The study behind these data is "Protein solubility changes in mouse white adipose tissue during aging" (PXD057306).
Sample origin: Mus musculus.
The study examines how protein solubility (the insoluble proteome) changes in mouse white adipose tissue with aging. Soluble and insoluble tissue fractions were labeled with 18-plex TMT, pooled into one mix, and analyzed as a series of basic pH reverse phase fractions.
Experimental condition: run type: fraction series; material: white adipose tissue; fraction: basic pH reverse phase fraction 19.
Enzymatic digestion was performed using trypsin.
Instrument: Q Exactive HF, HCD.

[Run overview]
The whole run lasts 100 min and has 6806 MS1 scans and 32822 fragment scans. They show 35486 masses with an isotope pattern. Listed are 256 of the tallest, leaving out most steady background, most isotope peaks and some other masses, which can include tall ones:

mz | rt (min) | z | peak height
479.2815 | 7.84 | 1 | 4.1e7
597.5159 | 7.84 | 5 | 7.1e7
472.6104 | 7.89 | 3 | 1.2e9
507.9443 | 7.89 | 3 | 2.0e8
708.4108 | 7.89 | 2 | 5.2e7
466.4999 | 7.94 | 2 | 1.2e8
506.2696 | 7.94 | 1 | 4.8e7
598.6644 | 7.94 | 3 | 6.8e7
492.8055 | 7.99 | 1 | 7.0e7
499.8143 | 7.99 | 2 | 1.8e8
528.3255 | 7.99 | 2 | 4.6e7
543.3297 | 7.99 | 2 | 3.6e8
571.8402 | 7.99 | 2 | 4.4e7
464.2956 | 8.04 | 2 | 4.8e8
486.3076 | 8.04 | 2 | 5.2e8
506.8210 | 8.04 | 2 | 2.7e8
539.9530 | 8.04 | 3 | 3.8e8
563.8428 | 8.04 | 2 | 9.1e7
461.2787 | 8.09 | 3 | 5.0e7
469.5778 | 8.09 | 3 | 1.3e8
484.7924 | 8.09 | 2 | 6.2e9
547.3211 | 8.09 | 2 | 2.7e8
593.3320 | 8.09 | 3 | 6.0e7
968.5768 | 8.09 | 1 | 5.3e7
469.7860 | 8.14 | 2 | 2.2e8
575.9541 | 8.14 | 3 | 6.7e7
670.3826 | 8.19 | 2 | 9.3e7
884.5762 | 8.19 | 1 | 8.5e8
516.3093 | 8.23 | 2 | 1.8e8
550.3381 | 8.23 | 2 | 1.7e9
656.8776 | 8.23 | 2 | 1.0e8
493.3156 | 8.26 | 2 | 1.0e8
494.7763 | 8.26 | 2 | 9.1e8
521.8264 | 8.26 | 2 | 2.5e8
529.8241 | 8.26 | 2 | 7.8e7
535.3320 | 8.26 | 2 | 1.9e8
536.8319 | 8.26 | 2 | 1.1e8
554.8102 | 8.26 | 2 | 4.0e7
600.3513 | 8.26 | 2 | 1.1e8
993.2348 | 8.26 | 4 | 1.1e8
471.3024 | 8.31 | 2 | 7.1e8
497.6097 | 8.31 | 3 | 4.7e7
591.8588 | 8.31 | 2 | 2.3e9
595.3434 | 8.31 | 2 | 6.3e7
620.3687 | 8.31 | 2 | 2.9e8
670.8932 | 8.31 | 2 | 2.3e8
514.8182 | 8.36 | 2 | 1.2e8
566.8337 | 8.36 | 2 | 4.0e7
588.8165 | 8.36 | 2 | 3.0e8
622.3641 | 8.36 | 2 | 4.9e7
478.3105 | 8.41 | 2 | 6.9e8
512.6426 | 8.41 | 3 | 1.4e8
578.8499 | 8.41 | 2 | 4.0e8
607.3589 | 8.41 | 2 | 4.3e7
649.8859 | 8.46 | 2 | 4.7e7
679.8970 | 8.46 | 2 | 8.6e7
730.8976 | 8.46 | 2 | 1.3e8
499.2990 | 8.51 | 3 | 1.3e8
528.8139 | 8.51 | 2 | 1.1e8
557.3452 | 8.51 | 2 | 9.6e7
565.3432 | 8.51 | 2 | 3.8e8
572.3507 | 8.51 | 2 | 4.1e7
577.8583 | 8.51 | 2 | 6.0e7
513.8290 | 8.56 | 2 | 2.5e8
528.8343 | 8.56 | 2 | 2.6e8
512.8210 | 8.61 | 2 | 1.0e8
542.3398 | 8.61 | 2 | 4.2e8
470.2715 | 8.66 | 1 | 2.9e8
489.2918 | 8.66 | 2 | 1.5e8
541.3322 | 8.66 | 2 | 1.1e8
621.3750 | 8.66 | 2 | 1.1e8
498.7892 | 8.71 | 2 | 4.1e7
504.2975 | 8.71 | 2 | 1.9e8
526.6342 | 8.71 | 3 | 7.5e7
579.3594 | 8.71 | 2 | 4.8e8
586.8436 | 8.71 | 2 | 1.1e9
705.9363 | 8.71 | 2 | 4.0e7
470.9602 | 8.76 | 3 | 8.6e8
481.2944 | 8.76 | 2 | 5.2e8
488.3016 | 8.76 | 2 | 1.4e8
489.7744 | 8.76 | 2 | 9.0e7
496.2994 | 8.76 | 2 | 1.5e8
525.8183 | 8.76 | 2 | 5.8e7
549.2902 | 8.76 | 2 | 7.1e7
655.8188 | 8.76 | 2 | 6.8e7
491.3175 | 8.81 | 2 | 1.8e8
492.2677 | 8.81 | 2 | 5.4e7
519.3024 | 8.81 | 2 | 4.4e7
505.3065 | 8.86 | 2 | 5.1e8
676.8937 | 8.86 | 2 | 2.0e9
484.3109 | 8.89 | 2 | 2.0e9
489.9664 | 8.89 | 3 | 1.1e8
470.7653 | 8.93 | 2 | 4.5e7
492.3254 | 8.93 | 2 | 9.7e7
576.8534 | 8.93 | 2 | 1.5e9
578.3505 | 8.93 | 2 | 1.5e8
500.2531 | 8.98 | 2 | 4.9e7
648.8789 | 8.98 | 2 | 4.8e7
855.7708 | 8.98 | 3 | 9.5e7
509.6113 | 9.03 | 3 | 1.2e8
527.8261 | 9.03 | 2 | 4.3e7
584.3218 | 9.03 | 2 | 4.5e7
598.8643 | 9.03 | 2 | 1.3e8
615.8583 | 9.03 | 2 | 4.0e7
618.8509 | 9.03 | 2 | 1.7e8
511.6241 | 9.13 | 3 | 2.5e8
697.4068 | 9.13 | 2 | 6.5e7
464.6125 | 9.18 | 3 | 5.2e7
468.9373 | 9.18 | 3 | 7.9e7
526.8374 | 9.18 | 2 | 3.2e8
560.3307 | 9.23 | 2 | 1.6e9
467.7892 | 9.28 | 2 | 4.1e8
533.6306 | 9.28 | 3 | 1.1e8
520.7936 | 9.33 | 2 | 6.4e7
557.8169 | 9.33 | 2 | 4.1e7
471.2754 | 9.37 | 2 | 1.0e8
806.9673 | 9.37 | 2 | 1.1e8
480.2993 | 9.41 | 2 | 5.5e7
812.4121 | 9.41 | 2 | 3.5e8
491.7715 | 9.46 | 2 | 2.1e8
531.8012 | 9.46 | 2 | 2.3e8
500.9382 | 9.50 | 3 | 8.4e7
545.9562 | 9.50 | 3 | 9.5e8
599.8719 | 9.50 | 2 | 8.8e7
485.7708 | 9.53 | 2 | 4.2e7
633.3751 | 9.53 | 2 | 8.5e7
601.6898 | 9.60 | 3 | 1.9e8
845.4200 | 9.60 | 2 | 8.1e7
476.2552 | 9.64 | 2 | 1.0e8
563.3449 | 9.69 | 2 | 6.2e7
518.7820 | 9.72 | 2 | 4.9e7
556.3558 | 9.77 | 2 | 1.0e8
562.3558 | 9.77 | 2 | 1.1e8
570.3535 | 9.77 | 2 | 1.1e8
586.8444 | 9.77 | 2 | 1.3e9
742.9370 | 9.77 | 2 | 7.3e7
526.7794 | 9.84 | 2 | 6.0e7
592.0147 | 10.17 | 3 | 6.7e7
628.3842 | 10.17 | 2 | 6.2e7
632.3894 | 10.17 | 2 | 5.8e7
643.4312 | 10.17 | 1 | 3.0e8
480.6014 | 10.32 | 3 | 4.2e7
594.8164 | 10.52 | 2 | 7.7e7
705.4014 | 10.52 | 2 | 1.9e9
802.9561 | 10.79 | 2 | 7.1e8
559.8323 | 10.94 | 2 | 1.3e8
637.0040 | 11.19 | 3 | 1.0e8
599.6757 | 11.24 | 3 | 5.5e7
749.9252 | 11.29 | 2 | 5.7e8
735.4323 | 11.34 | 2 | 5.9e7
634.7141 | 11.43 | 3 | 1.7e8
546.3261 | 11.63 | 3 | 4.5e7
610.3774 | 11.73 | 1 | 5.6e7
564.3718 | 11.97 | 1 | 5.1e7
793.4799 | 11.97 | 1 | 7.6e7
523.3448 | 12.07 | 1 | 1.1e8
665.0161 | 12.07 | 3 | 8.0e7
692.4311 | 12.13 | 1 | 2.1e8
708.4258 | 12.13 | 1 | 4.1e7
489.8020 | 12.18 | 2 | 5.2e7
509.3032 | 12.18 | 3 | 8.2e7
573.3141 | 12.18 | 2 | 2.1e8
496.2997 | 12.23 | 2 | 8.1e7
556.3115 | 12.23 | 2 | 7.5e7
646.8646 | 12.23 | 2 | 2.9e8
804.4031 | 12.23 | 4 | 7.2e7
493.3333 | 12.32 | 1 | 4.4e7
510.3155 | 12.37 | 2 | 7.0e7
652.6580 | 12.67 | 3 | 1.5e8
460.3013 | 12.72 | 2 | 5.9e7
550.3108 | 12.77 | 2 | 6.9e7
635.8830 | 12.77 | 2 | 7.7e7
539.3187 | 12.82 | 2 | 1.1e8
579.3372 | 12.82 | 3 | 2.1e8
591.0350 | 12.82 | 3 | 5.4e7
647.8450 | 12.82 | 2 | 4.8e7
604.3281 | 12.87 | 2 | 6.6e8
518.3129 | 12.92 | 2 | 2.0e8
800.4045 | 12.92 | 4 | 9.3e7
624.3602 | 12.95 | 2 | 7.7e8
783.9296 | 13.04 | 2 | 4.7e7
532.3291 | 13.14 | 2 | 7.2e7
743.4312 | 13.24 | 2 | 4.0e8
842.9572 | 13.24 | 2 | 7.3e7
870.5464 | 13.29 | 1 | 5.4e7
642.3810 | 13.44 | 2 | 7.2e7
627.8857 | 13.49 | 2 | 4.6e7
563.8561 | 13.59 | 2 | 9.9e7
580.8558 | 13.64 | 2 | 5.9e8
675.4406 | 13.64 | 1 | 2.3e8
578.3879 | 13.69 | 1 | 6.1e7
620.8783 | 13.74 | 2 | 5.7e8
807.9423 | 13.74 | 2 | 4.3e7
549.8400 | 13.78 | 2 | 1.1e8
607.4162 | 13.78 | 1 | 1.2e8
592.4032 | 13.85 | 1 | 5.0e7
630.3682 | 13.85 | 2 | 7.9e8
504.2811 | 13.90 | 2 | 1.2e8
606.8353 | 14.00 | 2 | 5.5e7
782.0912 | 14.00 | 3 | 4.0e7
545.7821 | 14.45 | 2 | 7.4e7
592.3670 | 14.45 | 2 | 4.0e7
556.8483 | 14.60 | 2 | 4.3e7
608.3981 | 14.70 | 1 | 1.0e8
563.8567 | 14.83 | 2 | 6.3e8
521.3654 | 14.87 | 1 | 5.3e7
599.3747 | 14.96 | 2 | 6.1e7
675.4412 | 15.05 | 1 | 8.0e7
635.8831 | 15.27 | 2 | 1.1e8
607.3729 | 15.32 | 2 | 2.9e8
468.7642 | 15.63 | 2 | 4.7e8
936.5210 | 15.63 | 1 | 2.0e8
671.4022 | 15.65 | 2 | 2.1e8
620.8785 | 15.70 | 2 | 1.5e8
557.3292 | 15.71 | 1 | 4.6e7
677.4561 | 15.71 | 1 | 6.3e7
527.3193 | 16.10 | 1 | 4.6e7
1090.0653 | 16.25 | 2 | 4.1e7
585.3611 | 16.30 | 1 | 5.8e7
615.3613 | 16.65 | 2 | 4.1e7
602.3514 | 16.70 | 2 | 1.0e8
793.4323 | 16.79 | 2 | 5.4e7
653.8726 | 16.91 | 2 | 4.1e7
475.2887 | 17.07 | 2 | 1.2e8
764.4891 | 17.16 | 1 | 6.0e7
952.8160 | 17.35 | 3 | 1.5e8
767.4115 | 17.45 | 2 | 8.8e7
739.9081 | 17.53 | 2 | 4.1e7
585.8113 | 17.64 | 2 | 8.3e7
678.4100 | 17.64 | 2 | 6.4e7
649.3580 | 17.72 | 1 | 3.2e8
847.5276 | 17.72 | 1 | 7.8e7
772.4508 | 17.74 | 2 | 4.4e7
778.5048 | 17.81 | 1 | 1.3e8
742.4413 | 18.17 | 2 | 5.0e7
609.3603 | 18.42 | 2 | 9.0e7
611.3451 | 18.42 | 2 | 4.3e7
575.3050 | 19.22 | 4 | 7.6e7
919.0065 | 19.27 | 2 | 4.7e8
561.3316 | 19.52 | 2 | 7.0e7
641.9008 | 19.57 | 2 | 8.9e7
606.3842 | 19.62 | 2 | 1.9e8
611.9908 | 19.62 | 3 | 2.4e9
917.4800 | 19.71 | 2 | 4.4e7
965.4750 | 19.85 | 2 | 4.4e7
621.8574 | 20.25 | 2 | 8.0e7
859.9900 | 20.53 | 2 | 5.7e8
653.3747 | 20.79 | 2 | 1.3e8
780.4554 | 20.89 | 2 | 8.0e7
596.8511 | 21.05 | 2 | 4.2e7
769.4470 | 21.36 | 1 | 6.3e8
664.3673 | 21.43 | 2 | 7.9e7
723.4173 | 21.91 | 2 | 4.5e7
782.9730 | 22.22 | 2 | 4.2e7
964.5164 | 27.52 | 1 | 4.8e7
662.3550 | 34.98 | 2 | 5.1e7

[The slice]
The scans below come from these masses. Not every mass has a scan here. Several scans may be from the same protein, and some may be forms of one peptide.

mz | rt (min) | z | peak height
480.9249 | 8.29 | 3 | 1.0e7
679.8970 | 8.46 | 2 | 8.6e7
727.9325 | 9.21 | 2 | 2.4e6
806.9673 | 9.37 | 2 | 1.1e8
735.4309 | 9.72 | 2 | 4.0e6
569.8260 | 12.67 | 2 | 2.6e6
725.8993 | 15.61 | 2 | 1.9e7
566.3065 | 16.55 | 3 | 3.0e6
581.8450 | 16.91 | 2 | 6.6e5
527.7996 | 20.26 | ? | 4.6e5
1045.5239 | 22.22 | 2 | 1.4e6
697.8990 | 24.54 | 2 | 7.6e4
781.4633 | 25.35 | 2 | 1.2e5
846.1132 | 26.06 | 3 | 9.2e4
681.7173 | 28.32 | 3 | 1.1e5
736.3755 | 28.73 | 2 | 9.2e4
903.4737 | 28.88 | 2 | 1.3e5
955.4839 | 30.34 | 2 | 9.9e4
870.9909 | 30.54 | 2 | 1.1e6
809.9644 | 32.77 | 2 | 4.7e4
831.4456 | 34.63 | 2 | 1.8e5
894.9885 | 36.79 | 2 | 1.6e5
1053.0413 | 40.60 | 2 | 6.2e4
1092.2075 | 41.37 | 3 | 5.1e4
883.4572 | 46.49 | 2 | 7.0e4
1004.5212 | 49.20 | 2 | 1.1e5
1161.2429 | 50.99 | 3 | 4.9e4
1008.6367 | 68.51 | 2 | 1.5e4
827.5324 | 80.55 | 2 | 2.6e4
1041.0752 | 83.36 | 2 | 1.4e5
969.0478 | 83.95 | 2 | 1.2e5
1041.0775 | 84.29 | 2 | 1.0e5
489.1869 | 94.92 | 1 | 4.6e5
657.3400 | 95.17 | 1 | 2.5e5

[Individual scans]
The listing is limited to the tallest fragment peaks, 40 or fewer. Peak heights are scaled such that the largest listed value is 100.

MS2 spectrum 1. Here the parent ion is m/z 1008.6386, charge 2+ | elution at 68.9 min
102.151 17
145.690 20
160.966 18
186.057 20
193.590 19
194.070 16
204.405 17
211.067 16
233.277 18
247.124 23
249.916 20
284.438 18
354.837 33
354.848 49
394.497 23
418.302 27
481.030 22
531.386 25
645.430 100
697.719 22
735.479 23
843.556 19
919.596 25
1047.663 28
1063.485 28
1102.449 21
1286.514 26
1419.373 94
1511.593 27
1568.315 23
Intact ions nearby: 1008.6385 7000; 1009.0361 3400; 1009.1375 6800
Matched peaks: 645.430 y3 +PPK[TMTpro], 418.302 b1 +[TMTpro]-L, 531.386 b2 +L, 735.479 b4 +FG, 919.596 b6 +IA, 1047.663 b7 +Q
Ranking:
1. [TMTpro]-LLFGIAQPQVPPK[TMTpro] | 99%
From: GPI-anchor transamidase component PIGS (Pigs, Q6PD26)

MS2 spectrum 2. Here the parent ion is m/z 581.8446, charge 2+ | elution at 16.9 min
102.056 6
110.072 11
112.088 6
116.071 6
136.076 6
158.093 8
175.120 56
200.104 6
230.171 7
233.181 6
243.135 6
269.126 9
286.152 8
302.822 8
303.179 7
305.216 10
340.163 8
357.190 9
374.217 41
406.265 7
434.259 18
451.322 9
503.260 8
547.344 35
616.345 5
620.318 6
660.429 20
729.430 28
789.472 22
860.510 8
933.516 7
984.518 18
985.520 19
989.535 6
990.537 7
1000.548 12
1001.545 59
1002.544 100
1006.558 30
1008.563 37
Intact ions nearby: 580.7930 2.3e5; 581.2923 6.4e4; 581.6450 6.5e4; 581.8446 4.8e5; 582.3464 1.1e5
Matched peaks: 175.120 y1 +R, 303.179 y2 +Q, 374.217 y3 +A, 503.260 y4 +E, 616.345 y5 +L, 729.430 y6 +L, 434.259 b1 +[TMTpro]-E, 547.344 b2 +L, 660.429 b3 +L, 789.472 b4 +E, 860.510 b5 +A, 158.093 y1-NH3, 286.152 y2-NH3, 357.190 y3-NH3, 406.265 a1, 200.104 AQ internal, 243.135 LE internal, 102.056 E immonium, 112.088 R-NH3 immonium, 305.216 intact tag
Ranking:
1. [TMTpro]-ELLEAQR | 95%
From: Rootletin (Crocc, Q8CJ40)

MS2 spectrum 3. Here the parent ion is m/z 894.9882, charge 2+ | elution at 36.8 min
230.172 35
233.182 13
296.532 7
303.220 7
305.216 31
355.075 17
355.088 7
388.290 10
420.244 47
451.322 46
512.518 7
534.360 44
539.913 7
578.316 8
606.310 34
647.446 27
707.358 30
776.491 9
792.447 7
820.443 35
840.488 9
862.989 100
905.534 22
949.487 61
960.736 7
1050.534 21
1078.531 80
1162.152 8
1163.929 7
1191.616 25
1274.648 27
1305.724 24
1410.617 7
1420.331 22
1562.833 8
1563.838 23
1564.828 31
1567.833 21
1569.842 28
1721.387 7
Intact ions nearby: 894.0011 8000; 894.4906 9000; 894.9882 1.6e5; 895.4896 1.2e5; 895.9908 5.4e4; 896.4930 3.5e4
Matched peaks: 451.322 y1 +K[TMTpro], 840.488 y4 +ELM[Oxidation], 420.244 b1 +[TMTpro]-D, 606.310 b3 +GE, 707.358 b4 +T, 820.443 b5 +L, 949.487 b6 +E, 1078.531 b7 +E, 1191.616 b8 +L, 534.360 y2-CH4SO, 647.446 y3-CH4SO, 776.491 y4-CH4SO, 905.534 y5-CH4SO, 1305.724 y9-CH4SO, 1274.648 b9-CH4SO, 578.316 a3, 792.447 a5, 1050.534 a7, 862.989 parent-CH4SO++, 305.216 intact tag
Ranking:
1. [TMTpro]-DGETLEELM[Oxidation]K[TMTpro] | 99%
From: Plastin-3 (Pls3, Q99K51)

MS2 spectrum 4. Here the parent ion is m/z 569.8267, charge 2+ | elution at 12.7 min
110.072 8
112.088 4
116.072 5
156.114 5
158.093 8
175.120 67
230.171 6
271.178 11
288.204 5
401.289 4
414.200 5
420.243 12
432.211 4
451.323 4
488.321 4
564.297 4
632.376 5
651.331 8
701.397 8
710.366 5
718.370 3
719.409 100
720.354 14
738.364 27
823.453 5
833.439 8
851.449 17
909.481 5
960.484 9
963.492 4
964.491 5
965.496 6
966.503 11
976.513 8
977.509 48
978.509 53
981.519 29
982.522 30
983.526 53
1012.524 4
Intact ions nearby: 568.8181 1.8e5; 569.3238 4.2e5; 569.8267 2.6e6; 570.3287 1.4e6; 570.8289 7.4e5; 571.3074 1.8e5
Matched peaks: 175.120 y1 +R, 288.204 y2 +I, 401.289 y3 +L, 488.321 y4 +S, 632.376 y6 +GS, 719.409 y7 +S, 420.243 b1 +[TMTpro]-D, 564.297 b3 +SG, 651.331 b4 +S, 738.364 b5 +S, 851.449 b6 +L, 158.093 y1-NH3, 271.178 y2-NH3, 701.397 y7-H2O, 720.354 b5-H2O, 833.439 b6-H2O, 710.366 a5, 823.453 a6, 112.088 R-NH3 immonium
Ranking:
1. [TMTpro]-DSGSSLIR | 99%
From: ATP-dependent translocase ABCB1 (Abcb1a, P21447)

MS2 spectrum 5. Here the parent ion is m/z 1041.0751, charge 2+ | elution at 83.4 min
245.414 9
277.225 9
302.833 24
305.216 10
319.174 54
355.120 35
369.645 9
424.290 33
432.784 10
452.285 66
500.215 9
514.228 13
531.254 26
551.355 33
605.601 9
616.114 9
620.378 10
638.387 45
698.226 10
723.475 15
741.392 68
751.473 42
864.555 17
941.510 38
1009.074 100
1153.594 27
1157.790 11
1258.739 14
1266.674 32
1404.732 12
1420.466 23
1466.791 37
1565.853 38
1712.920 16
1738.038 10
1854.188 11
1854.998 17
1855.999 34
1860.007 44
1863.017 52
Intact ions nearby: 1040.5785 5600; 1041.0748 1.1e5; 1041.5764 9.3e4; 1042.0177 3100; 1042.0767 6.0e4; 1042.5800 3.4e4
Matched peaks: 319.174 y3 +RGS, 531.254 y5 +PD, 741.392 y7 +PL, 941.510 y9 +SI, 452.285 b1 +[TMTpro]-F, 551.355 b2 +V, 638.387 b3 +S, 751.473 b4 +I, 864.555 b5 +L, 514.228 y5-NH3, 1153.594 y11-CH4SO, 1266.674 y12-CH4SO, 1466.791 y14-CH4SO, 1565.853 y15-CH4SO, 620.378 b3-H2O, 424.290 a1, 723.475 a4, 1009.074 parent-CH4SO++, 305.216 intact tag
Ranking:
1. [TMTpro]-FVSILM[Oxidation]ESIPLPDRGS | 99%
From: Purine nucleoside phosphorylase (Pnp, P23492)

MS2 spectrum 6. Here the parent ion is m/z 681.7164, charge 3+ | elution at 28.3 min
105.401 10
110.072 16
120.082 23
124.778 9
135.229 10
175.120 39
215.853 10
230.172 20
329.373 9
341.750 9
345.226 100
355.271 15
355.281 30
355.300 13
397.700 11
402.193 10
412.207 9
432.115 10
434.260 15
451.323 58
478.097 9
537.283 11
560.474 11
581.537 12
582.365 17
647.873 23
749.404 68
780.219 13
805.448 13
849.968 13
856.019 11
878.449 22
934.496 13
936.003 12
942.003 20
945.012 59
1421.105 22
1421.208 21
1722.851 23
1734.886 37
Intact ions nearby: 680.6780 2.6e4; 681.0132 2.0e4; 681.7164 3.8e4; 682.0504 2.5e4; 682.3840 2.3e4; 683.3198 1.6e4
Matched peaks: 175.120 y1 +R, 345.226 y3 +LG, 647.873 y9++, 805.448 y12++ +SLD, 434.260 b1 +[TMTpro]-E, 749.404 b4 +SLD, 878.449 b5 +E, 849.968 b10++
Ranking:
1. [TMTpro]-ESLDEVSK[TMTpro]SDLGR | 90%
From: Mitochondrial import inner membrane translocase subunit TIM44 (Timm44, O35857)

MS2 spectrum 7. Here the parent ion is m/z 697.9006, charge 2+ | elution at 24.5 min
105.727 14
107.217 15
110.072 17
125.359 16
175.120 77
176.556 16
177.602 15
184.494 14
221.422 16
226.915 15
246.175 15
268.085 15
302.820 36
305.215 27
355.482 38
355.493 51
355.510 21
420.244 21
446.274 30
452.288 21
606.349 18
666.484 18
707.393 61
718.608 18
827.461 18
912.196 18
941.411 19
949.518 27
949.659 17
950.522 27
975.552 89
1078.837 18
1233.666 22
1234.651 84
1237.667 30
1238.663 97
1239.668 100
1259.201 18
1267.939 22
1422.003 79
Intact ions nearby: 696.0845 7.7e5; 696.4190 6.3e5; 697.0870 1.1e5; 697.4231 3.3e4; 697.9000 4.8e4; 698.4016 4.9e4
Matched peaks: 175.120 y1 +R, 446.274 y4 +VTA, 975.552 y9, 420.244 b1 +[TMTpro]-D, 606.349 b3 +SV, 707.393 b4 +T, 949.518 b6 +LE, 305.215 intact tag, 950.522 b6 iso1
Ranking:
1. [TMTpro]-DSVTLEVTAR | 98%
From: Protein-glucosylgalactosylhydroxylysine glucosidase (Pgghg, Q8BP56)

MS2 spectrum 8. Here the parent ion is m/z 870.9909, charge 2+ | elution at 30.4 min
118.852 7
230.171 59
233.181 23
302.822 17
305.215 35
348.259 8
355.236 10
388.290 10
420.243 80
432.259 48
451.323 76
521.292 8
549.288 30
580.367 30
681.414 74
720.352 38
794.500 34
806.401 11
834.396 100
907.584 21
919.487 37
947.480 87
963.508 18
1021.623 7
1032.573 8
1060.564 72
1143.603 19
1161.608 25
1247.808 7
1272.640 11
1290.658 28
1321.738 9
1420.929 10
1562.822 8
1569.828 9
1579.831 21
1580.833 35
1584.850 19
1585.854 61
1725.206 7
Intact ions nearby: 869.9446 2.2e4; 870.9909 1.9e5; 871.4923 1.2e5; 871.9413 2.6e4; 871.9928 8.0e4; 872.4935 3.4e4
Matched peaks: 451.323 y1 +K[TMTpro], 580.367 y2 +E, 681.414 y3 +T, 794.500 y4 +L, 907.584 y5 +L, 1021.623 y6 +N, 1321.738 y9 +EGN, 420.243 b1 +[TMTpro]-D, 549.288 b2 +E, 720.352 b4 +GN, 834.396 b5 +N, 947.480 b6 +L, 1060.564 b7 +L, 1161.608 b8 +T, 1290.658 b9 +E, 1143.603 b8-H2O, 1272.640 b9-H2O, 521.292 a2, 806.401 a5, 919.487 a6, 1032.573 a7, 305.215 intact tag
Ranking:
1. [TMTpro]-DEGNNLLTEK[TMTpro] | 99%
From: SPARC (Sparc, P07214)

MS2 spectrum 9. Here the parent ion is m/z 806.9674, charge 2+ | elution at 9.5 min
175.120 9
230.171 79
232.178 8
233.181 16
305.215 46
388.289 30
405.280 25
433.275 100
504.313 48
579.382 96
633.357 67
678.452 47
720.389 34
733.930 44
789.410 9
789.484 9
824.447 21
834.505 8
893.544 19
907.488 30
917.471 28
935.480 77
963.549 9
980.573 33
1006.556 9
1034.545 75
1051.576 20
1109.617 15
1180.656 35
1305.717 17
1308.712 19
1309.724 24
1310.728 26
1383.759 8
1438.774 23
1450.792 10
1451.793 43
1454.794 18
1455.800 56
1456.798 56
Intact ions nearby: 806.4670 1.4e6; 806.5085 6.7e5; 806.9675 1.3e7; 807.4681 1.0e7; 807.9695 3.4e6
Matched peaks: 579.382 y2 +K[TMTpro]Q, 678.452 y3 +V, 893.544 y5 +SQ, 980.573 y6 +S, 1109.617 y7 +E, 1180.656 y8 +A, 433.275 b1 +[TMTpro]-Q, 504.313 b2 +A, 633.357 b3 +E, 720.389 b4 +S, 935.480 b6 +SQ, 1034.545 b7 +V, 733.930 b8++ +K[TMTpro], 789.484 y4-NH3, 963.549 y6-NH3, 789.410 b5-H2O, 917.471 b6-H2O, 405.280 a1, 907.488 a6, 1006.556 a7, 305.215 intact tag
Ranking:
1. [TMTpro]-QAESSQVK[TMTpro]Q | 99%
From: Kininogen 2 (Kng2, A0A338P699)

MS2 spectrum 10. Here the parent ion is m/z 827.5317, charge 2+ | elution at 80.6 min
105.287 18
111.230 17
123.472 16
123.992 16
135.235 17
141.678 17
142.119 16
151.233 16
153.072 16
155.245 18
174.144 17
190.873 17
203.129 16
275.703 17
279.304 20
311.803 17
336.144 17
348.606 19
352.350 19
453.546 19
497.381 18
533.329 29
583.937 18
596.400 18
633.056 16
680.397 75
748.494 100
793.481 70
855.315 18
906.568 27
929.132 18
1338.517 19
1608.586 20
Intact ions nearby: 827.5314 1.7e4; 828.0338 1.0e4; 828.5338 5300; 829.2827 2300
Matched peaks: 748.494 y4, 533.329 b2 +[TMTpro]-LD, 680.397 b3 +F, 793.481 b4 +L, 906.568 b5 +I
Ranking:
1. [TMTpro]-LDFLIPLSK[TMTpro] | 98%
From: Glutamate--cysteine ligase catalytic subunit (Gclc, P97494)

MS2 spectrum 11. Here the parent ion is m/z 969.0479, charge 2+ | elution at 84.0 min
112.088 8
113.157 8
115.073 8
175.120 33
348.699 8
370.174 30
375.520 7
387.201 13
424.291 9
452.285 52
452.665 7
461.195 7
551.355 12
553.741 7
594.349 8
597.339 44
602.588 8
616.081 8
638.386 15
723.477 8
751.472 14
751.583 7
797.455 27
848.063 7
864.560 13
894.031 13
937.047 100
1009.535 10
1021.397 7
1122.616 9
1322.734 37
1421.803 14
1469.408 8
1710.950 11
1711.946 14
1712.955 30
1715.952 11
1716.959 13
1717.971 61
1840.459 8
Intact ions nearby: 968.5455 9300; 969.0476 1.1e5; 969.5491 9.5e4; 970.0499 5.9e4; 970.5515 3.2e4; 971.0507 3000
Against scan 5, this peptide measures about 144.05 Da lighter. The peaks in common include that scan's b1, b2, b3, b4 and b5. Shifted by that mass: scan 5's y3 to 175.120 (y1 here), y5 to 387.201 (y3 here), y7 to 597.339 (y5 here), y9 to 797.455 (y7 here).
Matched peaks: 175.120 y1 +R, 387.201 y3 +PD, 597.339 y5 +PL, 797.455 y7 +SI, 452.285 b1 +[TMTpro]-F, 551.355 b2 +V, 638.386 b3 +S, 751.472 b4 +I, 864.560 b5 +L, 370.174 y3-NH3, 1009.535 y9-CH4SO, 1421.803 y13-CH4SO, 1122.616 b7-H2O, 1322.734 b9-H2O, 424.291 a1, 723.477 a4, 937.047 parent-CH4SO++, 112.088 R-NH3 immonium
Ranking:
1. [TMTpro]-FVSILM[Oxidation]ESIPLPDR | 99%
From: Purine nucleoside phosphorylase (Pnp, P23492)

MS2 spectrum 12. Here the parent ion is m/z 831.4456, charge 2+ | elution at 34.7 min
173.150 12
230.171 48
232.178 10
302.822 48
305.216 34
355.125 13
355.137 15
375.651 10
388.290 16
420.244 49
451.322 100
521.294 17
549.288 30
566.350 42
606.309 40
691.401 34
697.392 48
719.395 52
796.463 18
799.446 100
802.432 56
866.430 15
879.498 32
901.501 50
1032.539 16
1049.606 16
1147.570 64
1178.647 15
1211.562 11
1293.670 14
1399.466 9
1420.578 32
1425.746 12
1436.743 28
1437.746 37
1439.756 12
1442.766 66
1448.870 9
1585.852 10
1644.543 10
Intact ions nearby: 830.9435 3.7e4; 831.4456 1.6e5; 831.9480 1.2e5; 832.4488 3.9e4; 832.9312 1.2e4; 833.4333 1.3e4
Matched peaks: 451.322 y1 +K[TMTpro], 566.350 y2 +D, 697.392 y3 +M, 796.463 y4 +V, 420.244 b1 +[TMTpro]-D, 549.288 b2 +E, 606.309 b3 +G, 719.395 b4 +L, 866.430 b5 +M[Oxidation], 1211.562 b8 +VMD, 879.498 y5-CH4SO, 1049.606 y7-CH4SO, 1178.647 y8-CH4SO, 802.432 b5-CH4SO, 901.501 b6-CH4SO, 1032.539 b7-CH4SO, 1147.570 b8-CH4SO, 521.294 a2, 691.401 a4, 799.446 parent-CH4SO++, 305.216 intact tag
Ranking:
1. [TMTpro]-DEGLM[Oxidation]VMDK[TMTpro] | 99%
From: Aspartyl/asparaginyl beta-hydroxylase (Asph, Q8BSY0)

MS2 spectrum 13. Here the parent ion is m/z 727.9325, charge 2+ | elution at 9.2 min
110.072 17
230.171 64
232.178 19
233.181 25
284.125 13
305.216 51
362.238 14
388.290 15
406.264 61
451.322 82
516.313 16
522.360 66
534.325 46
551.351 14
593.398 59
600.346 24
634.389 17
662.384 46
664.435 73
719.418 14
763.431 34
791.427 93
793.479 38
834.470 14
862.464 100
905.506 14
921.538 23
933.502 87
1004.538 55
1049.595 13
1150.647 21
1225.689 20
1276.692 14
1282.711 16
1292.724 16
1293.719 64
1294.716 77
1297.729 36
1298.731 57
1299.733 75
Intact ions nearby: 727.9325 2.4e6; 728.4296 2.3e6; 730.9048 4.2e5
Matched peaks: 451.322 y1 +K[TMTpro], 522.360 y2 +A, 593.398 y3 +A, 664.435 y4 +A, 793.479 y5 +E, 921.538 y6 +Q, 1049.595 y7 +Q, 406.264 b1 +[TMTpro]-T, 534.325 b2 +Q, 662.384 b3 +Q, 791.427 b4 +E, 862.464 b5 +A, 933.502 b6 +A, 1004.538 b7 +A, 516.313 b2-H2O, 634.389 a3, 763.431 a4, 834.470 a5, 905.506 a6, 719.418 parent-NH3++, 305.216 intact tag
Ranking:
1. [TMTpro]-TQQEAAAK[TMTpro] | 99%
From: Protein ERGIC-53 (Lman1, Q9D0F3)

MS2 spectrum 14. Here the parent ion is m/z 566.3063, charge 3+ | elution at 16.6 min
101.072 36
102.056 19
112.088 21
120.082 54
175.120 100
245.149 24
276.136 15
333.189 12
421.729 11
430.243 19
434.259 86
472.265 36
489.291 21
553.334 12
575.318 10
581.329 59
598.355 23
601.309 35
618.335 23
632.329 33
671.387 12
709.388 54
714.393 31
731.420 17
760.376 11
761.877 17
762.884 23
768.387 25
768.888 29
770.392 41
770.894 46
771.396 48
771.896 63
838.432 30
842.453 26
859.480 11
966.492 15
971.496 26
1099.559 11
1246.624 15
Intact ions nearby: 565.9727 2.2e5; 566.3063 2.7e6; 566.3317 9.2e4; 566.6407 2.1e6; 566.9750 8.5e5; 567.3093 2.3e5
Matched peaks: 175.120 y1 +R, 489.291 y4 +SAR, 245.149 y4++, 618.335 y5 +E, 731.420 y6 +L, 859.480 y7 +Q, 430.243 y7++, 632.329 y10++ +FQE, 434.259 b1 +[TMTpro]-E, 581.329 b2 +F, 709.388 b3 +Q, 838.432 b4 +E, 966.492 b5 +Q, 472.265 y4-NH3, 601.309 y5-NH3, 714.393 y6-NH3, 842.453 y7-NH3, 421.729 y7-NH3++, 971.496 y8-NH3, 1099.559 y9-NH3, 1246.624 y10-NH3, 553.334 a2, 276.136 FQ internal, 101.072 Q immonium, 102.056 E immonium, 112.088 R-NH3 immonium, 120.082 F immonium
Ranking:
1. [TMTpro]-EFQEQLESARR | 99%
From: Methylcrotonoyl-CoA carboxylase subunit alpha, mitochondrial (Mccc1, Q99MR8)

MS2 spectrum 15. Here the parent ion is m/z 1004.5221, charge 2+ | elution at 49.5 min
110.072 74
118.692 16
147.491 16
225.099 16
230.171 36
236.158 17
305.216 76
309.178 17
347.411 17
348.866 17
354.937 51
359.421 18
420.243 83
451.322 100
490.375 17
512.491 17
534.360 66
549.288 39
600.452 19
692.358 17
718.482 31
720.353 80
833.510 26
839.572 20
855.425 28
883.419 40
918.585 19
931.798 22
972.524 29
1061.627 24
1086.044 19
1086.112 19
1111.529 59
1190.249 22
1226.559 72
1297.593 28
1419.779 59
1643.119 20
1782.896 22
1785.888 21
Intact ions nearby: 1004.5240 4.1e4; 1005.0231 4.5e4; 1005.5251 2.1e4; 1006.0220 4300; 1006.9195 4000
Matched peaks: 451.322 y1 +K[TMTpro], 420.243 b1 +[TMTpro]-D, 549.288 b2 +E, 720.353 b4 +GN, 883.419 b5 +Y, 1111.529 b7 +LD, 1226.559 b8 +D, 1297.593 b9 +A, 534.360 y2-CH4SO, 718.482 y4-CH4SO, 833.510 y5-CH4SO, 1061.627 y7-CH4SO, 692.358 a4, 855.425 a5, 972.524 parent-CH4SO++, 305.216 intact tag
Ranking:
1. [TMTpro]-DEGNYLDDALM[Oxidation]K[TMTpro] | 99%
From: Annexin A4 (Anxa4, P97429)

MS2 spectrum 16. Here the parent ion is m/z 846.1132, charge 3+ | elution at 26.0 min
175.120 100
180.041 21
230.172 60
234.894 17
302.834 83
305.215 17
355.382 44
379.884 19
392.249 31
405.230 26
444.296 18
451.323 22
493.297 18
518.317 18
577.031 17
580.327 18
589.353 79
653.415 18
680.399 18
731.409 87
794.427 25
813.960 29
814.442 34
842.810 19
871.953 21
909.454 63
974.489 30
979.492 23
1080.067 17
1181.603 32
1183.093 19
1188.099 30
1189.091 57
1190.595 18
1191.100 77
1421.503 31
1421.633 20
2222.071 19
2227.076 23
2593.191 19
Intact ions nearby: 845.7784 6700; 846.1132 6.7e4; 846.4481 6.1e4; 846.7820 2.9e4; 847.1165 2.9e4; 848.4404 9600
Matched peaks: 175.120 y1 +R, 405.230 y3 +MV, 518.317 y4 +I, 589.353 y5 +A, 979.492 y9, 814.442 y12++ +TDK[TMTpro], 871.953 y13++ +D, 392.249 b1 +[TMTpro]-S, 493.297 b2 +T, 580.327 b3 +S, 794.427 b5 +VD, 909.454 b6 +D, 974.489 b13++, 1181.603 b17++, 305.215 intact tag
Ranking:
1. [TMTpro]-STSVDDTDK[TMTpro]SSSEAIMVR | 99%
From: Cordon-bleu protein-like 1 (Cobll1, Q3UMF0)

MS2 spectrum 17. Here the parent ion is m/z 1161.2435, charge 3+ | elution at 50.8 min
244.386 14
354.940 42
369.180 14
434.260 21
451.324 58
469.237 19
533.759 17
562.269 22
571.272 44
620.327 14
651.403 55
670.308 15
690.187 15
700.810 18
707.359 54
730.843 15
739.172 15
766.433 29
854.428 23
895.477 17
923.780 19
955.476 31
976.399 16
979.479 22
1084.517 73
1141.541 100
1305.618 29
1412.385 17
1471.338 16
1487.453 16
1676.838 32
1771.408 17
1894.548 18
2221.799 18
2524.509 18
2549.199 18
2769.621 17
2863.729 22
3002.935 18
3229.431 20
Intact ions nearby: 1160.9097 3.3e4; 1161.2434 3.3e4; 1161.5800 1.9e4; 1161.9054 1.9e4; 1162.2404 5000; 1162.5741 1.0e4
Matched peaks: 451.324 y1 +K[TMTpro], 651.403 y3 +AE, 766.433 y4 +D, 895.477 y5 +E, 434.260 b1 +[TMTpro]-E, 620.327 b3 +EG, 707.359 b4 +S, 854.428 b5 +F, 955.476 b6 +T, 1084.517 b7 +E, 1141.541 b8 +G, 1676.838 y14-CH4SO
Ranking:
1. [TMTpro]-EEGSFTEGLSEASLPSGLM[Oxidation]EGSAEDAEK[TMTpro] | 90%
From: Caveolae-associated protein 2 (Cavin2, Q63918)

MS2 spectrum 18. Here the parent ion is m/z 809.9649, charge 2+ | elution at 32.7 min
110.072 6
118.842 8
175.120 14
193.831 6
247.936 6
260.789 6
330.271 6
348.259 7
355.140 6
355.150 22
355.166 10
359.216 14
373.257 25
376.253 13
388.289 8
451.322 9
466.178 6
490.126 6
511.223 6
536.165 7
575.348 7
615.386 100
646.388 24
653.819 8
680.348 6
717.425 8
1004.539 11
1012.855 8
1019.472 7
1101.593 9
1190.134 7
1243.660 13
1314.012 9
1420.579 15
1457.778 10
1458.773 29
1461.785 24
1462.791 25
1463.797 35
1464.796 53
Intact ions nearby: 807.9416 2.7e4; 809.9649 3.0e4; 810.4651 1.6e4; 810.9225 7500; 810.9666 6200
Matched peaks: 175.120 y1 +R, 373.257 y3 +VV, 615.386 y5 +LE, 1101.593 y11, 1243.660 y13 +AA, 376.253 b1 +[TMTpro]-A, 575.348 b4 +AAG, 646.388 b5 +A, 717.425 b6 +A, 1004.539 b9 +ATD, 348.259 a1
Ranking:
1. [TMTpro]-AAAGAAATDLEVVR | 99%
From: GPI-anchor transamidase component PIGS (Pigs, Q6PD26)

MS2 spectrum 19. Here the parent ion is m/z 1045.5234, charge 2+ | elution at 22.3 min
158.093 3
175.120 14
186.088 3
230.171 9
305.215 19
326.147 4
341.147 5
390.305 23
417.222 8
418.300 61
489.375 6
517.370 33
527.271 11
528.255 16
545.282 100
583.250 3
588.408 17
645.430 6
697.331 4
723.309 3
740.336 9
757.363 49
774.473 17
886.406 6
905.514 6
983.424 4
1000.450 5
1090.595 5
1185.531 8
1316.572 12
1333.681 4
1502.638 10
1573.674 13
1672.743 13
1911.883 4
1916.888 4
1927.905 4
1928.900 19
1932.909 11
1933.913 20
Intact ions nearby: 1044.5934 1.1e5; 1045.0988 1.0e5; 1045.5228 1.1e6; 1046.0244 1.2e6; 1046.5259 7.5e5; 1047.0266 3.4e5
Matched peaks: 175.120 y1 +R, 417.222 y4 +GGQ, 545.282 y5 +Q, 757.363 y7 +PD, 886.406 y8 +E, 1000.450 y9 +N, 1185.531 y11 +GQ, 1316.572 y12 +M, 723.309 y13++ +E, 1502.638 y14 +G, 1573.674 y15 +A, 1672.743 y16 +V, 418.300 b1 +[TMTpro]-L, 517.370 b2 +V, 588.408 b3 +A, 645.430 b4 +G, 774.473 b5 +E, 905.514 b6 +M, 1090.595 b8 +GQ, 1333.681 b10 +NE, 158.093 y1-NH3, 528.255 y5-NH3, 740.336 y7-NH3, 983.424 y9-NH3, 390.305 a1, 489.375 a2, 186.088 GQ internal, 341.147 NEP internal, 583.250 PDQGGQ internal, 305.215 intact tag
Ranking:
1. [TMTpro]-LVAGEMGQNEPDQGGQR | 99%
From: 3-hydroxyacyl-CoA dehydrogenase type-2 (Hsd17b10, A2AFQ2)

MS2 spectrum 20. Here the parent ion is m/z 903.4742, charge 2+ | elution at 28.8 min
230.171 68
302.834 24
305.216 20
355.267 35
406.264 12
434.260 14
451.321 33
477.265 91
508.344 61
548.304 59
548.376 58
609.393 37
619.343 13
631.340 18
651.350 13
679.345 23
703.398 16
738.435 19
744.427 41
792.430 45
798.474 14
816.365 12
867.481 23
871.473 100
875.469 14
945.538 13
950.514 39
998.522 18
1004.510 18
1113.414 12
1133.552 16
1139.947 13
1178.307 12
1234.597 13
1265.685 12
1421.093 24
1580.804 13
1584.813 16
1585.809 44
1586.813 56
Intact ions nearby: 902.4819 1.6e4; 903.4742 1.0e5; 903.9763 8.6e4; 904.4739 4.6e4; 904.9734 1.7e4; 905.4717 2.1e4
Matched peaks: 451.321 y1 +K[TMTpro], 508.344 y2 +G, 609.393 y3 +T, 738.435 y4 +E, 867.481 y5 +E, 477.265 b2 +[TMTpro]-GD, 548.304 b3 +A, 679.345 b4 +M, 792.430 b5 +I, 950.514 y6-CH4SO, 1265.685 y9-CH4SO, 875.469 b6-CH4SO, 1004.510 b7-CH4SO, 1133.552 b8-CH4SO, 1234.597 b9-CH4SO, 651.350 a4, 871.473 parent-CH4SO++, 305.216 intact tag
Ranking:
1. [TMTpro]-GDAMIM[Oxidation]EETGK[TMTpro] | 99%
From: Proliferation-associated protein 2G4 (Pa2g4, P50580)

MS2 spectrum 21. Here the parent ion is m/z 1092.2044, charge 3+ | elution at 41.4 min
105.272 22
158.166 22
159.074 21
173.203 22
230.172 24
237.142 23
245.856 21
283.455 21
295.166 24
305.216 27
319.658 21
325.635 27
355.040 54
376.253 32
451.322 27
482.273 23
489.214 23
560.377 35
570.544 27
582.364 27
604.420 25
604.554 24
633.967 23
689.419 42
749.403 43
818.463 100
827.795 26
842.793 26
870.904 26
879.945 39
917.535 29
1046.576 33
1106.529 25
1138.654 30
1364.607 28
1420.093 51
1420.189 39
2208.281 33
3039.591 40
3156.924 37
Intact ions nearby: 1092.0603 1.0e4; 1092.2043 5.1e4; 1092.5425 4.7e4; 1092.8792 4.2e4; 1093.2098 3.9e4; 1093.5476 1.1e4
Matched peaks: 451.322 y1 +K[TMTpro], 376.253 b1 +[TMTpro]-A, 560.377 b3 +LA, 689.419 b4 +E, 818.463 b5 +E, 917.535 b6 +V, 1046.576 b7 +E, 305.216 intact tag
Ranking:
1. [TMTpro]-ALAEEVEVQDGPNDDGEM[Oxidation]FM[Oxidation]RPGK[TMTpro] | 90%
From: Cytochrome c1, heme protein, mitochondrial (Cyc1, Q9D0M3)

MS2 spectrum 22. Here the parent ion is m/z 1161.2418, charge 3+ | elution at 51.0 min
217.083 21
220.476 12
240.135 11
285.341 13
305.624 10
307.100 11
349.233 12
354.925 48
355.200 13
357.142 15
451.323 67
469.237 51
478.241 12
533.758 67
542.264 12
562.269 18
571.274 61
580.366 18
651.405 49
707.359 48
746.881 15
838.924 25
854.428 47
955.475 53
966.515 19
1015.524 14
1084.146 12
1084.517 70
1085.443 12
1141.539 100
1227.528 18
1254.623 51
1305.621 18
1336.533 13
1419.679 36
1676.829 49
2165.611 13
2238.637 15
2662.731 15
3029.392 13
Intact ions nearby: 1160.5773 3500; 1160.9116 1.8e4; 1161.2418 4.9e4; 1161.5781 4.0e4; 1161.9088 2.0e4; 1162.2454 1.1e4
The same precursor as scan 17 and at about the same time. The peaks in common include that scan's b4, b5, b6, b7, b8, y1 and y3.
Matched peaks: 451.323 y1 +K[TMTpro], 580.366 y2 +E, 651.405 y3 +A, 966.515 y6 +AED, 707.359 b4, 854.428 b5 +F, 955.475 b6 +T, 1084.517 b7 +E, 1141.539 b8 +G, 1254.623 b9 +L, 1676.829 y14-CH4SO, 1305.621 y23-H2O++, 217.083 SE internal, 355.200 LPSG internal
Ranking:
1. [TMTpro]-EEGSFTEGLSEASLPSGLM[Oxidation]EGSAEDAEK[TMTpro] | 90%
From: Caveolae-associated protein 2 (Cavin2, Q63918)

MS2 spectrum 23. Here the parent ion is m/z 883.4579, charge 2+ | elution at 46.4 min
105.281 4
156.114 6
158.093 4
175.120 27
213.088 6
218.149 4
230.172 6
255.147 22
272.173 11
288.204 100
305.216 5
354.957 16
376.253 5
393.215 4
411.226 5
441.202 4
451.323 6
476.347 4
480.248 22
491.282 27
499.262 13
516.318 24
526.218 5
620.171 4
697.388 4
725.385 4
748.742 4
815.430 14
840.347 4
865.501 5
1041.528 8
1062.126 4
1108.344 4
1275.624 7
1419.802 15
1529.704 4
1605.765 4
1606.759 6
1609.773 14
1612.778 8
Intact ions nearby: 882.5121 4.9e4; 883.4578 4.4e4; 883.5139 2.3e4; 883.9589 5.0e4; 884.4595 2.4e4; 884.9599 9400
Matched peaks: 175.120 y1 +R, 288.204 y2 +L, 516.318 y4 +LD, 815.430 y7 +SPD, 1041.528 y9 +PE, 1275.624 y11 +FS, 376.253 b1 +[TMTpro]-A, 491.282 b2 +D, 725.385 b4 +FS, 158.093 y1-NH3, 697.388 a4, 213.088 PD internal, 441.202 PDLD internal, 526.218 PESPD internal, 305.216 intact tag
Ranking:
1. [TMTpro]-ADFSPESPDLDLR | 99%
From: Protein-glucosylgalactosylhydroxylysine glucosidase (Pgghg, Q8BP56)

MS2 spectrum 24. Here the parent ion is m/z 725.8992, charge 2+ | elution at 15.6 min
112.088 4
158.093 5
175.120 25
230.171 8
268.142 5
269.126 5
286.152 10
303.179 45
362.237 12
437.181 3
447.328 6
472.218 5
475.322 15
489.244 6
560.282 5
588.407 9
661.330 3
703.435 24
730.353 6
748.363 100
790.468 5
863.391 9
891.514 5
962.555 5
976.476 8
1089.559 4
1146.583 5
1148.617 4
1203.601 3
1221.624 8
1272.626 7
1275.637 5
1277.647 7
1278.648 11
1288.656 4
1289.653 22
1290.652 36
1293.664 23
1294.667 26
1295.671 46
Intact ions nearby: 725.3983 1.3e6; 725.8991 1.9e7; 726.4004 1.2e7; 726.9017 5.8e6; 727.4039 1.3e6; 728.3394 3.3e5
Matched peaks: 175.120 y1 +R, 303.179 y2 +Q, 489.244 y4 +GE, 560.282 y5 +A, 661.330 y6 +T, 748.363 y7 +S, 863.391 y8 +D, 976.476 y9 +I, 1089.559 y10 +I, 362.237 b1 +[TMTpro]-G, 475.322 b2 +I, 588.407 b3 +I, 703.435 b4 +D, 790.468 b5 +S, 891.514 b6 +T, 962.555 b7 +A, 1148.617 b9 +GE, 158.093 y1-NH3, 286.152 y2-NH3, 472.218 y4-NH3, 730.353 y7-H2O, 447.328 a2, 112.088 R-NH3 immonium
Ranking:
1. [TMTpro]-GIIDSTAGEQR | 99%
From: Plasma membrane calcium-transporting ATPase 4 (Atp2b4, Q6Q477)

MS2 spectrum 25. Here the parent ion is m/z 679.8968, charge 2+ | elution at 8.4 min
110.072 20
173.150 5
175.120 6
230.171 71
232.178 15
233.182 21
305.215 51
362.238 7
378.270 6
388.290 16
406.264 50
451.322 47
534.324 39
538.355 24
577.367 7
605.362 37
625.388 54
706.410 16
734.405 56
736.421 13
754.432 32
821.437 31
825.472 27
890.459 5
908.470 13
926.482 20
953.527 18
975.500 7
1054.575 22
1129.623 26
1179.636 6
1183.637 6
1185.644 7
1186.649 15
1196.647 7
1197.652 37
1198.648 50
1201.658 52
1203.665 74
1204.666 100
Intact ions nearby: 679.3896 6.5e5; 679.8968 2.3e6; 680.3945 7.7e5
Matched peaks: 451.322 y1 +K[TMTpro], 538.355 y2 +S, 625.388 y3 +S, 754.432 y4 +E, 825.472 y5 +A, 953.527 y6 +Q, 406.264 b1 +[TMTpro]-T, 534.324 b2 +Q, 605.362 b3 +A, 734.405 b4 +E, 821.437 b5 +S, 908.470 b6 +S, 736.421 y4-H2O, 890.459 b6-H2O, 378.270 a1, 577.367 a3, 706.410 a4, 305.215 intact tag
Ranking:
1. [TMTpro]-TQAESSK[TMTpro] | 99%
From: Rho-associated protein kinase 2 (Rock2, P70336)

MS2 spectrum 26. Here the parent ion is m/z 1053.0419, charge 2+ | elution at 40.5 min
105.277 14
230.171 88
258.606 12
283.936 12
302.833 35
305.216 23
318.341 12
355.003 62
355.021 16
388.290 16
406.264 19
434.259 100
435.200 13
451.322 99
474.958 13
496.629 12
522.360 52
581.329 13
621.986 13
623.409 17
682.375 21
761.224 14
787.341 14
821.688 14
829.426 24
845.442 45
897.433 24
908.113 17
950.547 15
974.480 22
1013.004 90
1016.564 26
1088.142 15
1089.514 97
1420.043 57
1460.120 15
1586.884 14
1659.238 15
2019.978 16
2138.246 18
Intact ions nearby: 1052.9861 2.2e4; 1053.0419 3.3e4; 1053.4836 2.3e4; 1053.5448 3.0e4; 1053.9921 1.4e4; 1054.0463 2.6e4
Matched peaks: 451.322 y1 +K[TMTpro], 522.360 y2 +A, 623.409 y3 +T, 1016.564 y6 +YET, 434.259 b1 +[TMTpro]-E, 581.329 b2 +F, 682.375 b3 +T, 845.442 b4 +Y, 974.480 b5 +E, 1089.514 b6 +D, 406.264 a1, 305.216 intact tag
Ranking:
1. [TMTpro]-EFTYEDYETTAK[TMTpro] | 99%
From: Purine nucleoside phosphorylase (Pnp, P23492)

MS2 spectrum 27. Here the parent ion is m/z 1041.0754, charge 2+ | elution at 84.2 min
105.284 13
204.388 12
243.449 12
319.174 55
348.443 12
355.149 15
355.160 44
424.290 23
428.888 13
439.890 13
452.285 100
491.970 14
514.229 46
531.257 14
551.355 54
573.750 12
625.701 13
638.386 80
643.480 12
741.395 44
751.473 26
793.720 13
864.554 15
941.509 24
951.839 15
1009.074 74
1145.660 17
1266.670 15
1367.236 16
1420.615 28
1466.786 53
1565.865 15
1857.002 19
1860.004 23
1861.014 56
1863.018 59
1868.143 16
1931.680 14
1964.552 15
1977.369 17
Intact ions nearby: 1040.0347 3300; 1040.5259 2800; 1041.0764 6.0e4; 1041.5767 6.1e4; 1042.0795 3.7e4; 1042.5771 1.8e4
The same precursor as scan 5. Shared peaks include that scan's b2, b3, b4, b5, y3, y5, y7 and y9.
Matched peaks: 319.174 y3 +RGS, 531.257 y5 +PD, 741.395 y7 +PL, 941.509 y9 +SI, 452.285 b1 +[TMTpro]-F, 551.355 b2 +V, 638.386 b3 +S, 751.473 b4 +I, 864.554 b5 +L, 514.229 y5-NH3, 1266.670 y12-CH4SO, 1466.786 y14-CH4SO, 1565.865 y15-CH4SO, 424.290 a1, 1009.074 parent-CH4SO++
Ranking:
1. [TMTpro]-FVSILM[Oxidation]ESIPLPDRGS | 99%
From: Purine nucleoside phosphorylase (Pnp, P23492)

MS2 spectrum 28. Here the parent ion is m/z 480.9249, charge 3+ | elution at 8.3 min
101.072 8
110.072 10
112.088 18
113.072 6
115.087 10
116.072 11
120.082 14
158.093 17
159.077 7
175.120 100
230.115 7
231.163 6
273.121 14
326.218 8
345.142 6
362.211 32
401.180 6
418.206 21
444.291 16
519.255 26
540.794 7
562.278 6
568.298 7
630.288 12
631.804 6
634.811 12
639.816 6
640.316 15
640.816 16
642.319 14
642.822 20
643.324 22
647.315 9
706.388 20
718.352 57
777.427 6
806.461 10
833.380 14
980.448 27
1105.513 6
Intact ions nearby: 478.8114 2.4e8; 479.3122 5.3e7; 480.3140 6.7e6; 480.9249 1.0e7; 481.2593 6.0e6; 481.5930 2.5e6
Matched peaks: 175.120 y1 +R, 418.206 y4 +GAD, 519.255 y5 +T, 647.315 y6 +Q, 718.352 y7 +A, 833.380 y8 +D, 980.448 y9 +F, 231.163 b1++ +[TMTpro]-R, 362.211 b3++ +FD, 540.794 b7++, 158.093 y1-NH3, 273.121 y2-NH3, 401.180 y4-NH3, 630.288 y6-NH3, 706.388 b3-NH3, 777.427 b4-NH3, 159.077 TG internal, 230.115 QT internal, 345.142 TGAD internal, 101.072 Q immonium, 112.088 R-NH3 immonium, 120.082 F immonium
Ranking:
1. [TMTpro]-RFDAQTGADR | 99%
From: 26S proteasome regulatory subunit 6B (Psmc4, P54775)

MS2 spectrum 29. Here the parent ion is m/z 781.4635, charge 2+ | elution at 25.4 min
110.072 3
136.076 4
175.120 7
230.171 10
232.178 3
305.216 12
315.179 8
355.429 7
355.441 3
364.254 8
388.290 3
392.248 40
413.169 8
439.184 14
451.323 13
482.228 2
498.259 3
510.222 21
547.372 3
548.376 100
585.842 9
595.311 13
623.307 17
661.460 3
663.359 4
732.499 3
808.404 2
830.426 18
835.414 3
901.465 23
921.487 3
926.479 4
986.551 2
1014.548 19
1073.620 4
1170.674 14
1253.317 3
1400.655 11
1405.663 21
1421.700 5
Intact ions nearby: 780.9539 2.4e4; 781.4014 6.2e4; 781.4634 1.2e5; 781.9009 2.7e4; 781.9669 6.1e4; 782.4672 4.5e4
Matched peaks: 451.323 y1 +K[TMTpro], 548.376 y2 +P, 661.460 y3 +I, 732.499 y4 +A, 1073.620 y7 +PED, 1170.674 y8 +P, 585.842 y8++, 392.248 b1 +[TMTpro]-S, 830.426 b5, 901.465 b6 +A, 1014.548 b7 +I, 364.254 a1, 986.551 a7, 413.169 PEDA internal, 439.184 PPED internal, 510.222 PPEDA internal, 623.307 PPEDAI internal, 305.216 intact tag
Ranking:
1. [TMTpro]-SPPEDAIPK[TMTpro] | 99%
From: Regulator of chromosome condensation (Rcc1, Q8VE37)

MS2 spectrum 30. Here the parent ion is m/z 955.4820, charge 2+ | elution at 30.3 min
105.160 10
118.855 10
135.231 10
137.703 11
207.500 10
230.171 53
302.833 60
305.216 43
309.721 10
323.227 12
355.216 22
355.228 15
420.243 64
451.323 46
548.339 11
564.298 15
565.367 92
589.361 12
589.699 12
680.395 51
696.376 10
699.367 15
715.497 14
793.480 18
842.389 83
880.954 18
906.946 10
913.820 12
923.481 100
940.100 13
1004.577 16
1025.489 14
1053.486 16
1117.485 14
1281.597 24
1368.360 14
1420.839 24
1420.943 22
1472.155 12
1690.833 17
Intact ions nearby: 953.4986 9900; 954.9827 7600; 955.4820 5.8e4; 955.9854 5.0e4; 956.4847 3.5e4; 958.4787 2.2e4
Matched peaks: 451.323 y1 +K[TMTpro], 565.367 y2 +N, 680.395 y3 +D, 793.480 y4 +I, 420.243 b1 +[TMTpro]-D, 564.298 b3 +GS, 842.389 b5 +YD, 1117.485 b7 +M[Oxidation]Q, 548.339 y2-NH3, 1004.577 y6-CH4SO, 1053.486 b7-CH4SO, 1281.597 b9-CH4SO, 923.481 parent-CH4SO++, 305.216 intact tag
Ranking:
1. [TMTpro]-DGSYDM[Oxidation]QIDNK[TMTpro] | 99%
From: Methylcrotonoyl-CoA carboxylase subunit alpha, mitochondrial (Mccc1, Q99MR8)

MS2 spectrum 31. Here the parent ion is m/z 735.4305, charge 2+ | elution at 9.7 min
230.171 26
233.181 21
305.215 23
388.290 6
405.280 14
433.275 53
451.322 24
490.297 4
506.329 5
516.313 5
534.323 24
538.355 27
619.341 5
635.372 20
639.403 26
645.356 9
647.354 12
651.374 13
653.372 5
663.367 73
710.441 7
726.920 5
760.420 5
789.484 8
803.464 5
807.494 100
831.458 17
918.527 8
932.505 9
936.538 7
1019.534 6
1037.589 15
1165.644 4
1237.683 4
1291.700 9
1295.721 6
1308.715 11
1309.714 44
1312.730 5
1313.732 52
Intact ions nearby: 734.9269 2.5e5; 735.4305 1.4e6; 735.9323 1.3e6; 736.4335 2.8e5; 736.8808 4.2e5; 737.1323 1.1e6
Matched peaks: 451.322 y1 +K[TMTpro], 538.355 y2 +S, 639.403 y3 +T, 710.441 y4 +A, 807.494 y5 +P, 936.538 y6 +E, 1037.589 y7 +T, 433.275 b1 +[TMTpro]-Q, 534.323 b2 +T, 663.367 b3 +E, 760.420 b4 +P, 831.458 b5 +A, 932.505 b6 +T, 1019.534 b7 +S, 789.484 y5-H2O, 918.527 y6-H2O, 516.313 b2-H2O, 645.356 b3-H2O, 405.280 a1, 506.329 a2, 635.372 a3, 803.464 a5, 726.920 parent-NH3++, 305.215 intact tag
Ranking:
1. [TMTpro]-QTEPATSK[TMTpro] | 99%
From: Beta-defensin 22 (Defb22, Q8BVC1)

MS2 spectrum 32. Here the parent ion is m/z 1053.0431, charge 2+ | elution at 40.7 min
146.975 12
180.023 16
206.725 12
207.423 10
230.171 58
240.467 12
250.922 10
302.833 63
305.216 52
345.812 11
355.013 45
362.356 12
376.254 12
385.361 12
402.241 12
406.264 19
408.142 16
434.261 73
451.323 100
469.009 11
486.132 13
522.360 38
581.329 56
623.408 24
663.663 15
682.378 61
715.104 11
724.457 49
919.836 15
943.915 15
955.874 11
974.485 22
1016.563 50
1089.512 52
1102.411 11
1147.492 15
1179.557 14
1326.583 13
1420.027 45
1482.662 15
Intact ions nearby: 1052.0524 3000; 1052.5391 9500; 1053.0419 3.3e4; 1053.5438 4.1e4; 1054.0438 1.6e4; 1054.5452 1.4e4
Same precursor as scan 26 and at about the same time. The peaks in common include that scan's b2, b3, b5, b6, y1, y2, y3 and y6.
Matched peaks: 451.323 y1 +K[TMTpro], 522.360 y2 +A, 623.408 y3 +T, 724.457 y4 +T, 1016.563 y6 +YE, 434.261 b1 +[TMTpro]-E, 581.329 b2 +F, 682.378 b3 +T, 974.485 b5 +YE, 1089.512 b6 +D, 1482.662 b9 +YET, 406.264 a1, 408.142 YED internal, 305.216 intact tag
Ranking:
1. [TMTpro]-EFTYEDYETTAK[TMTpro] | 99%
From: Purine nucleoside phosphorylase (Pnp, P23492)

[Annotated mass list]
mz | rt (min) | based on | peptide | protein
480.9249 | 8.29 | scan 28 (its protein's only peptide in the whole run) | [TMTpro]-RFDAQTGADR | Psmc4 (rests on one peptide)
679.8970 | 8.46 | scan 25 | [TMTpro]-TQAESSK[TMTpro] | Rock2
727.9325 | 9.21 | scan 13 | [TMTpro]-TQQEAAAK[TMTpro] | Lman1
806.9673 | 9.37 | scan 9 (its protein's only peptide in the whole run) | [TMTpro]-QAESSQVK[TMTpro]Q | Kng2 (rests on one peptide)
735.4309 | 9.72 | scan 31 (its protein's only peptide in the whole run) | [TMTpro]-QTEPATSK[TMTpro] | Defb22 (rests on one peptide)
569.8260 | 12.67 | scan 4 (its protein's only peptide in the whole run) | [TMTpro]-DSGSSLIR | Abcb1a (rests on one peptide)
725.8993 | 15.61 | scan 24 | [TMTpro]-GIIDSTAGEQR | Atp2b4
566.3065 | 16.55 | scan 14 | [TMTpro]-EFQEQLESARR | Mccc1
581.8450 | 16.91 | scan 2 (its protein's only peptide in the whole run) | [TMTpro]-ELLEAQR | Crocc (rests on one peptide)
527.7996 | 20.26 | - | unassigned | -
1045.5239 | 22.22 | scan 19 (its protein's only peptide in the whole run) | [TMTpro]-LVAGEMGQNEPDQGGQR | Hsd17b10 (rests on one peptide)
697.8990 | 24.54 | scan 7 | [TMTpro]-DSVTLEVTAR | Pgghg
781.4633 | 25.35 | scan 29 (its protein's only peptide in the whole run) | [TMTpro]-SPPEDAIPK[TMTpro] | Rcc1 (rests on one peptide)
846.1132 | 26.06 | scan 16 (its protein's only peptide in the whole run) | [TMTpro]-STSVDDTDK[TMTpro]SSSEAIMVR | Cobll1 (rests on one peptide)
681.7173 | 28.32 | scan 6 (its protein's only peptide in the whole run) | [TMTpro]-ESLDEVSK[TMTpro]SDLGR | Timm44 (rests on one peptide)
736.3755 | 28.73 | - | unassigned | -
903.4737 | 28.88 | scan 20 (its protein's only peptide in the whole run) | [TMTpro]-GDAMIM[Oxidation]EETGK[TMTpro] | Pa2g4 (rests on one peptide)
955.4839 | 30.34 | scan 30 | [TMTpro]-DGSYDM[Oxidation]QIDNK[TMTpro] | Mccc1
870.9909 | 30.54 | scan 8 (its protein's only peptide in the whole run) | [TMTpro]-DEGNNLLTEK[TMTpro] | Sparc (rests on one peptide)
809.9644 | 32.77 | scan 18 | [TMTpro]-AAAGAAATDLEVVR | Pigs
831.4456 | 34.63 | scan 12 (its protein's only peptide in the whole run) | [TMTpro]-DEGLM[Oxidation]VMDK[TMTpro] | Asph (rests on one peptide)
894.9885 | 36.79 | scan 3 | [TMTpro]-DGETLEELM[Oxidation]K[TMTpro] | Pls3
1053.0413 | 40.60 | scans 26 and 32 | [TMTpro]-EFTYEDYETTAK[TMTpro] | Pnp
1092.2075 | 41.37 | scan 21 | [TMTpro]-ALAEEVEVQDGPNDDGEM[Oxidation]FM[Oxidation]RPGK[TMTpro] | Cyc1
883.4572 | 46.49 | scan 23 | [TMTpro]-ADFSPESPDLDLR | Pgghg
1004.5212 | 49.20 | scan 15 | [TMTpro]-DEGNYLDDALM[Oxidation]K[TMTpro] | Anxa4
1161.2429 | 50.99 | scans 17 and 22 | [TMTpro]-EEGSFTEGLSEASLPSGLM[Oxidation]EGSAEDAEK[TMTpro] | Cavin2
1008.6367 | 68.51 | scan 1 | [TMTpro]-LLFGIAQPQVPPK[TMTpro] | Pigs
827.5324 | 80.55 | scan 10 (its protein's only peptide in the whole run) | [TMTpro]-LDFLIPLSK[TMTpro] | Gclc (rests on one peptide)
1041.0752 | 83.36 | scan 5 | [TMTpro]-FVSILM[Oxidation]ESIPLPDRGS | Pnp
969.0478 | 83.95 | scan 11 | [TMTpro]-FVSILM[Oxidation]ESIPLPDR | Pnp
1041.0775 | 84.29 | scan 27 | [TMTpro]-FVSILM[Oxidation]ESIPLPDRGS | Pnp
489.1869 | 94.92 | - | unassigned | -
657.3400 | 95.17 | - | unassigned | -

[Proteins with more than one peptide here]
- Scans 1 and 18: 2 peptides of GPI-anchor transamidase component PIGS (Pigs, Q6PD26). These scans cover residues 2-15 and 395-407 of its 555 residues.
- Scans 5, 11, 26, 27 and 32: 3 peptides of Purine nucleoside phosphorylase (Pnp, P23492). These scans cover residues 4-15 and 274-289 of its 289 residues.
- Scans 7 and 23: 2 peptides of Protein-glucosylgalactosylhydroxylysine glucosidase (Pgghg, Q8BP56). These scans cover residues 135-147 and 640-649 of its 690 residues.
- Scans 14 and 30: 2 peptides of Methylcrotonoyl-CoA carboxylase subunit alpha, mitochondrial (Mccc1, Q99MR8). These scans cover residues 219-229 and 567-577 of its 717 residues.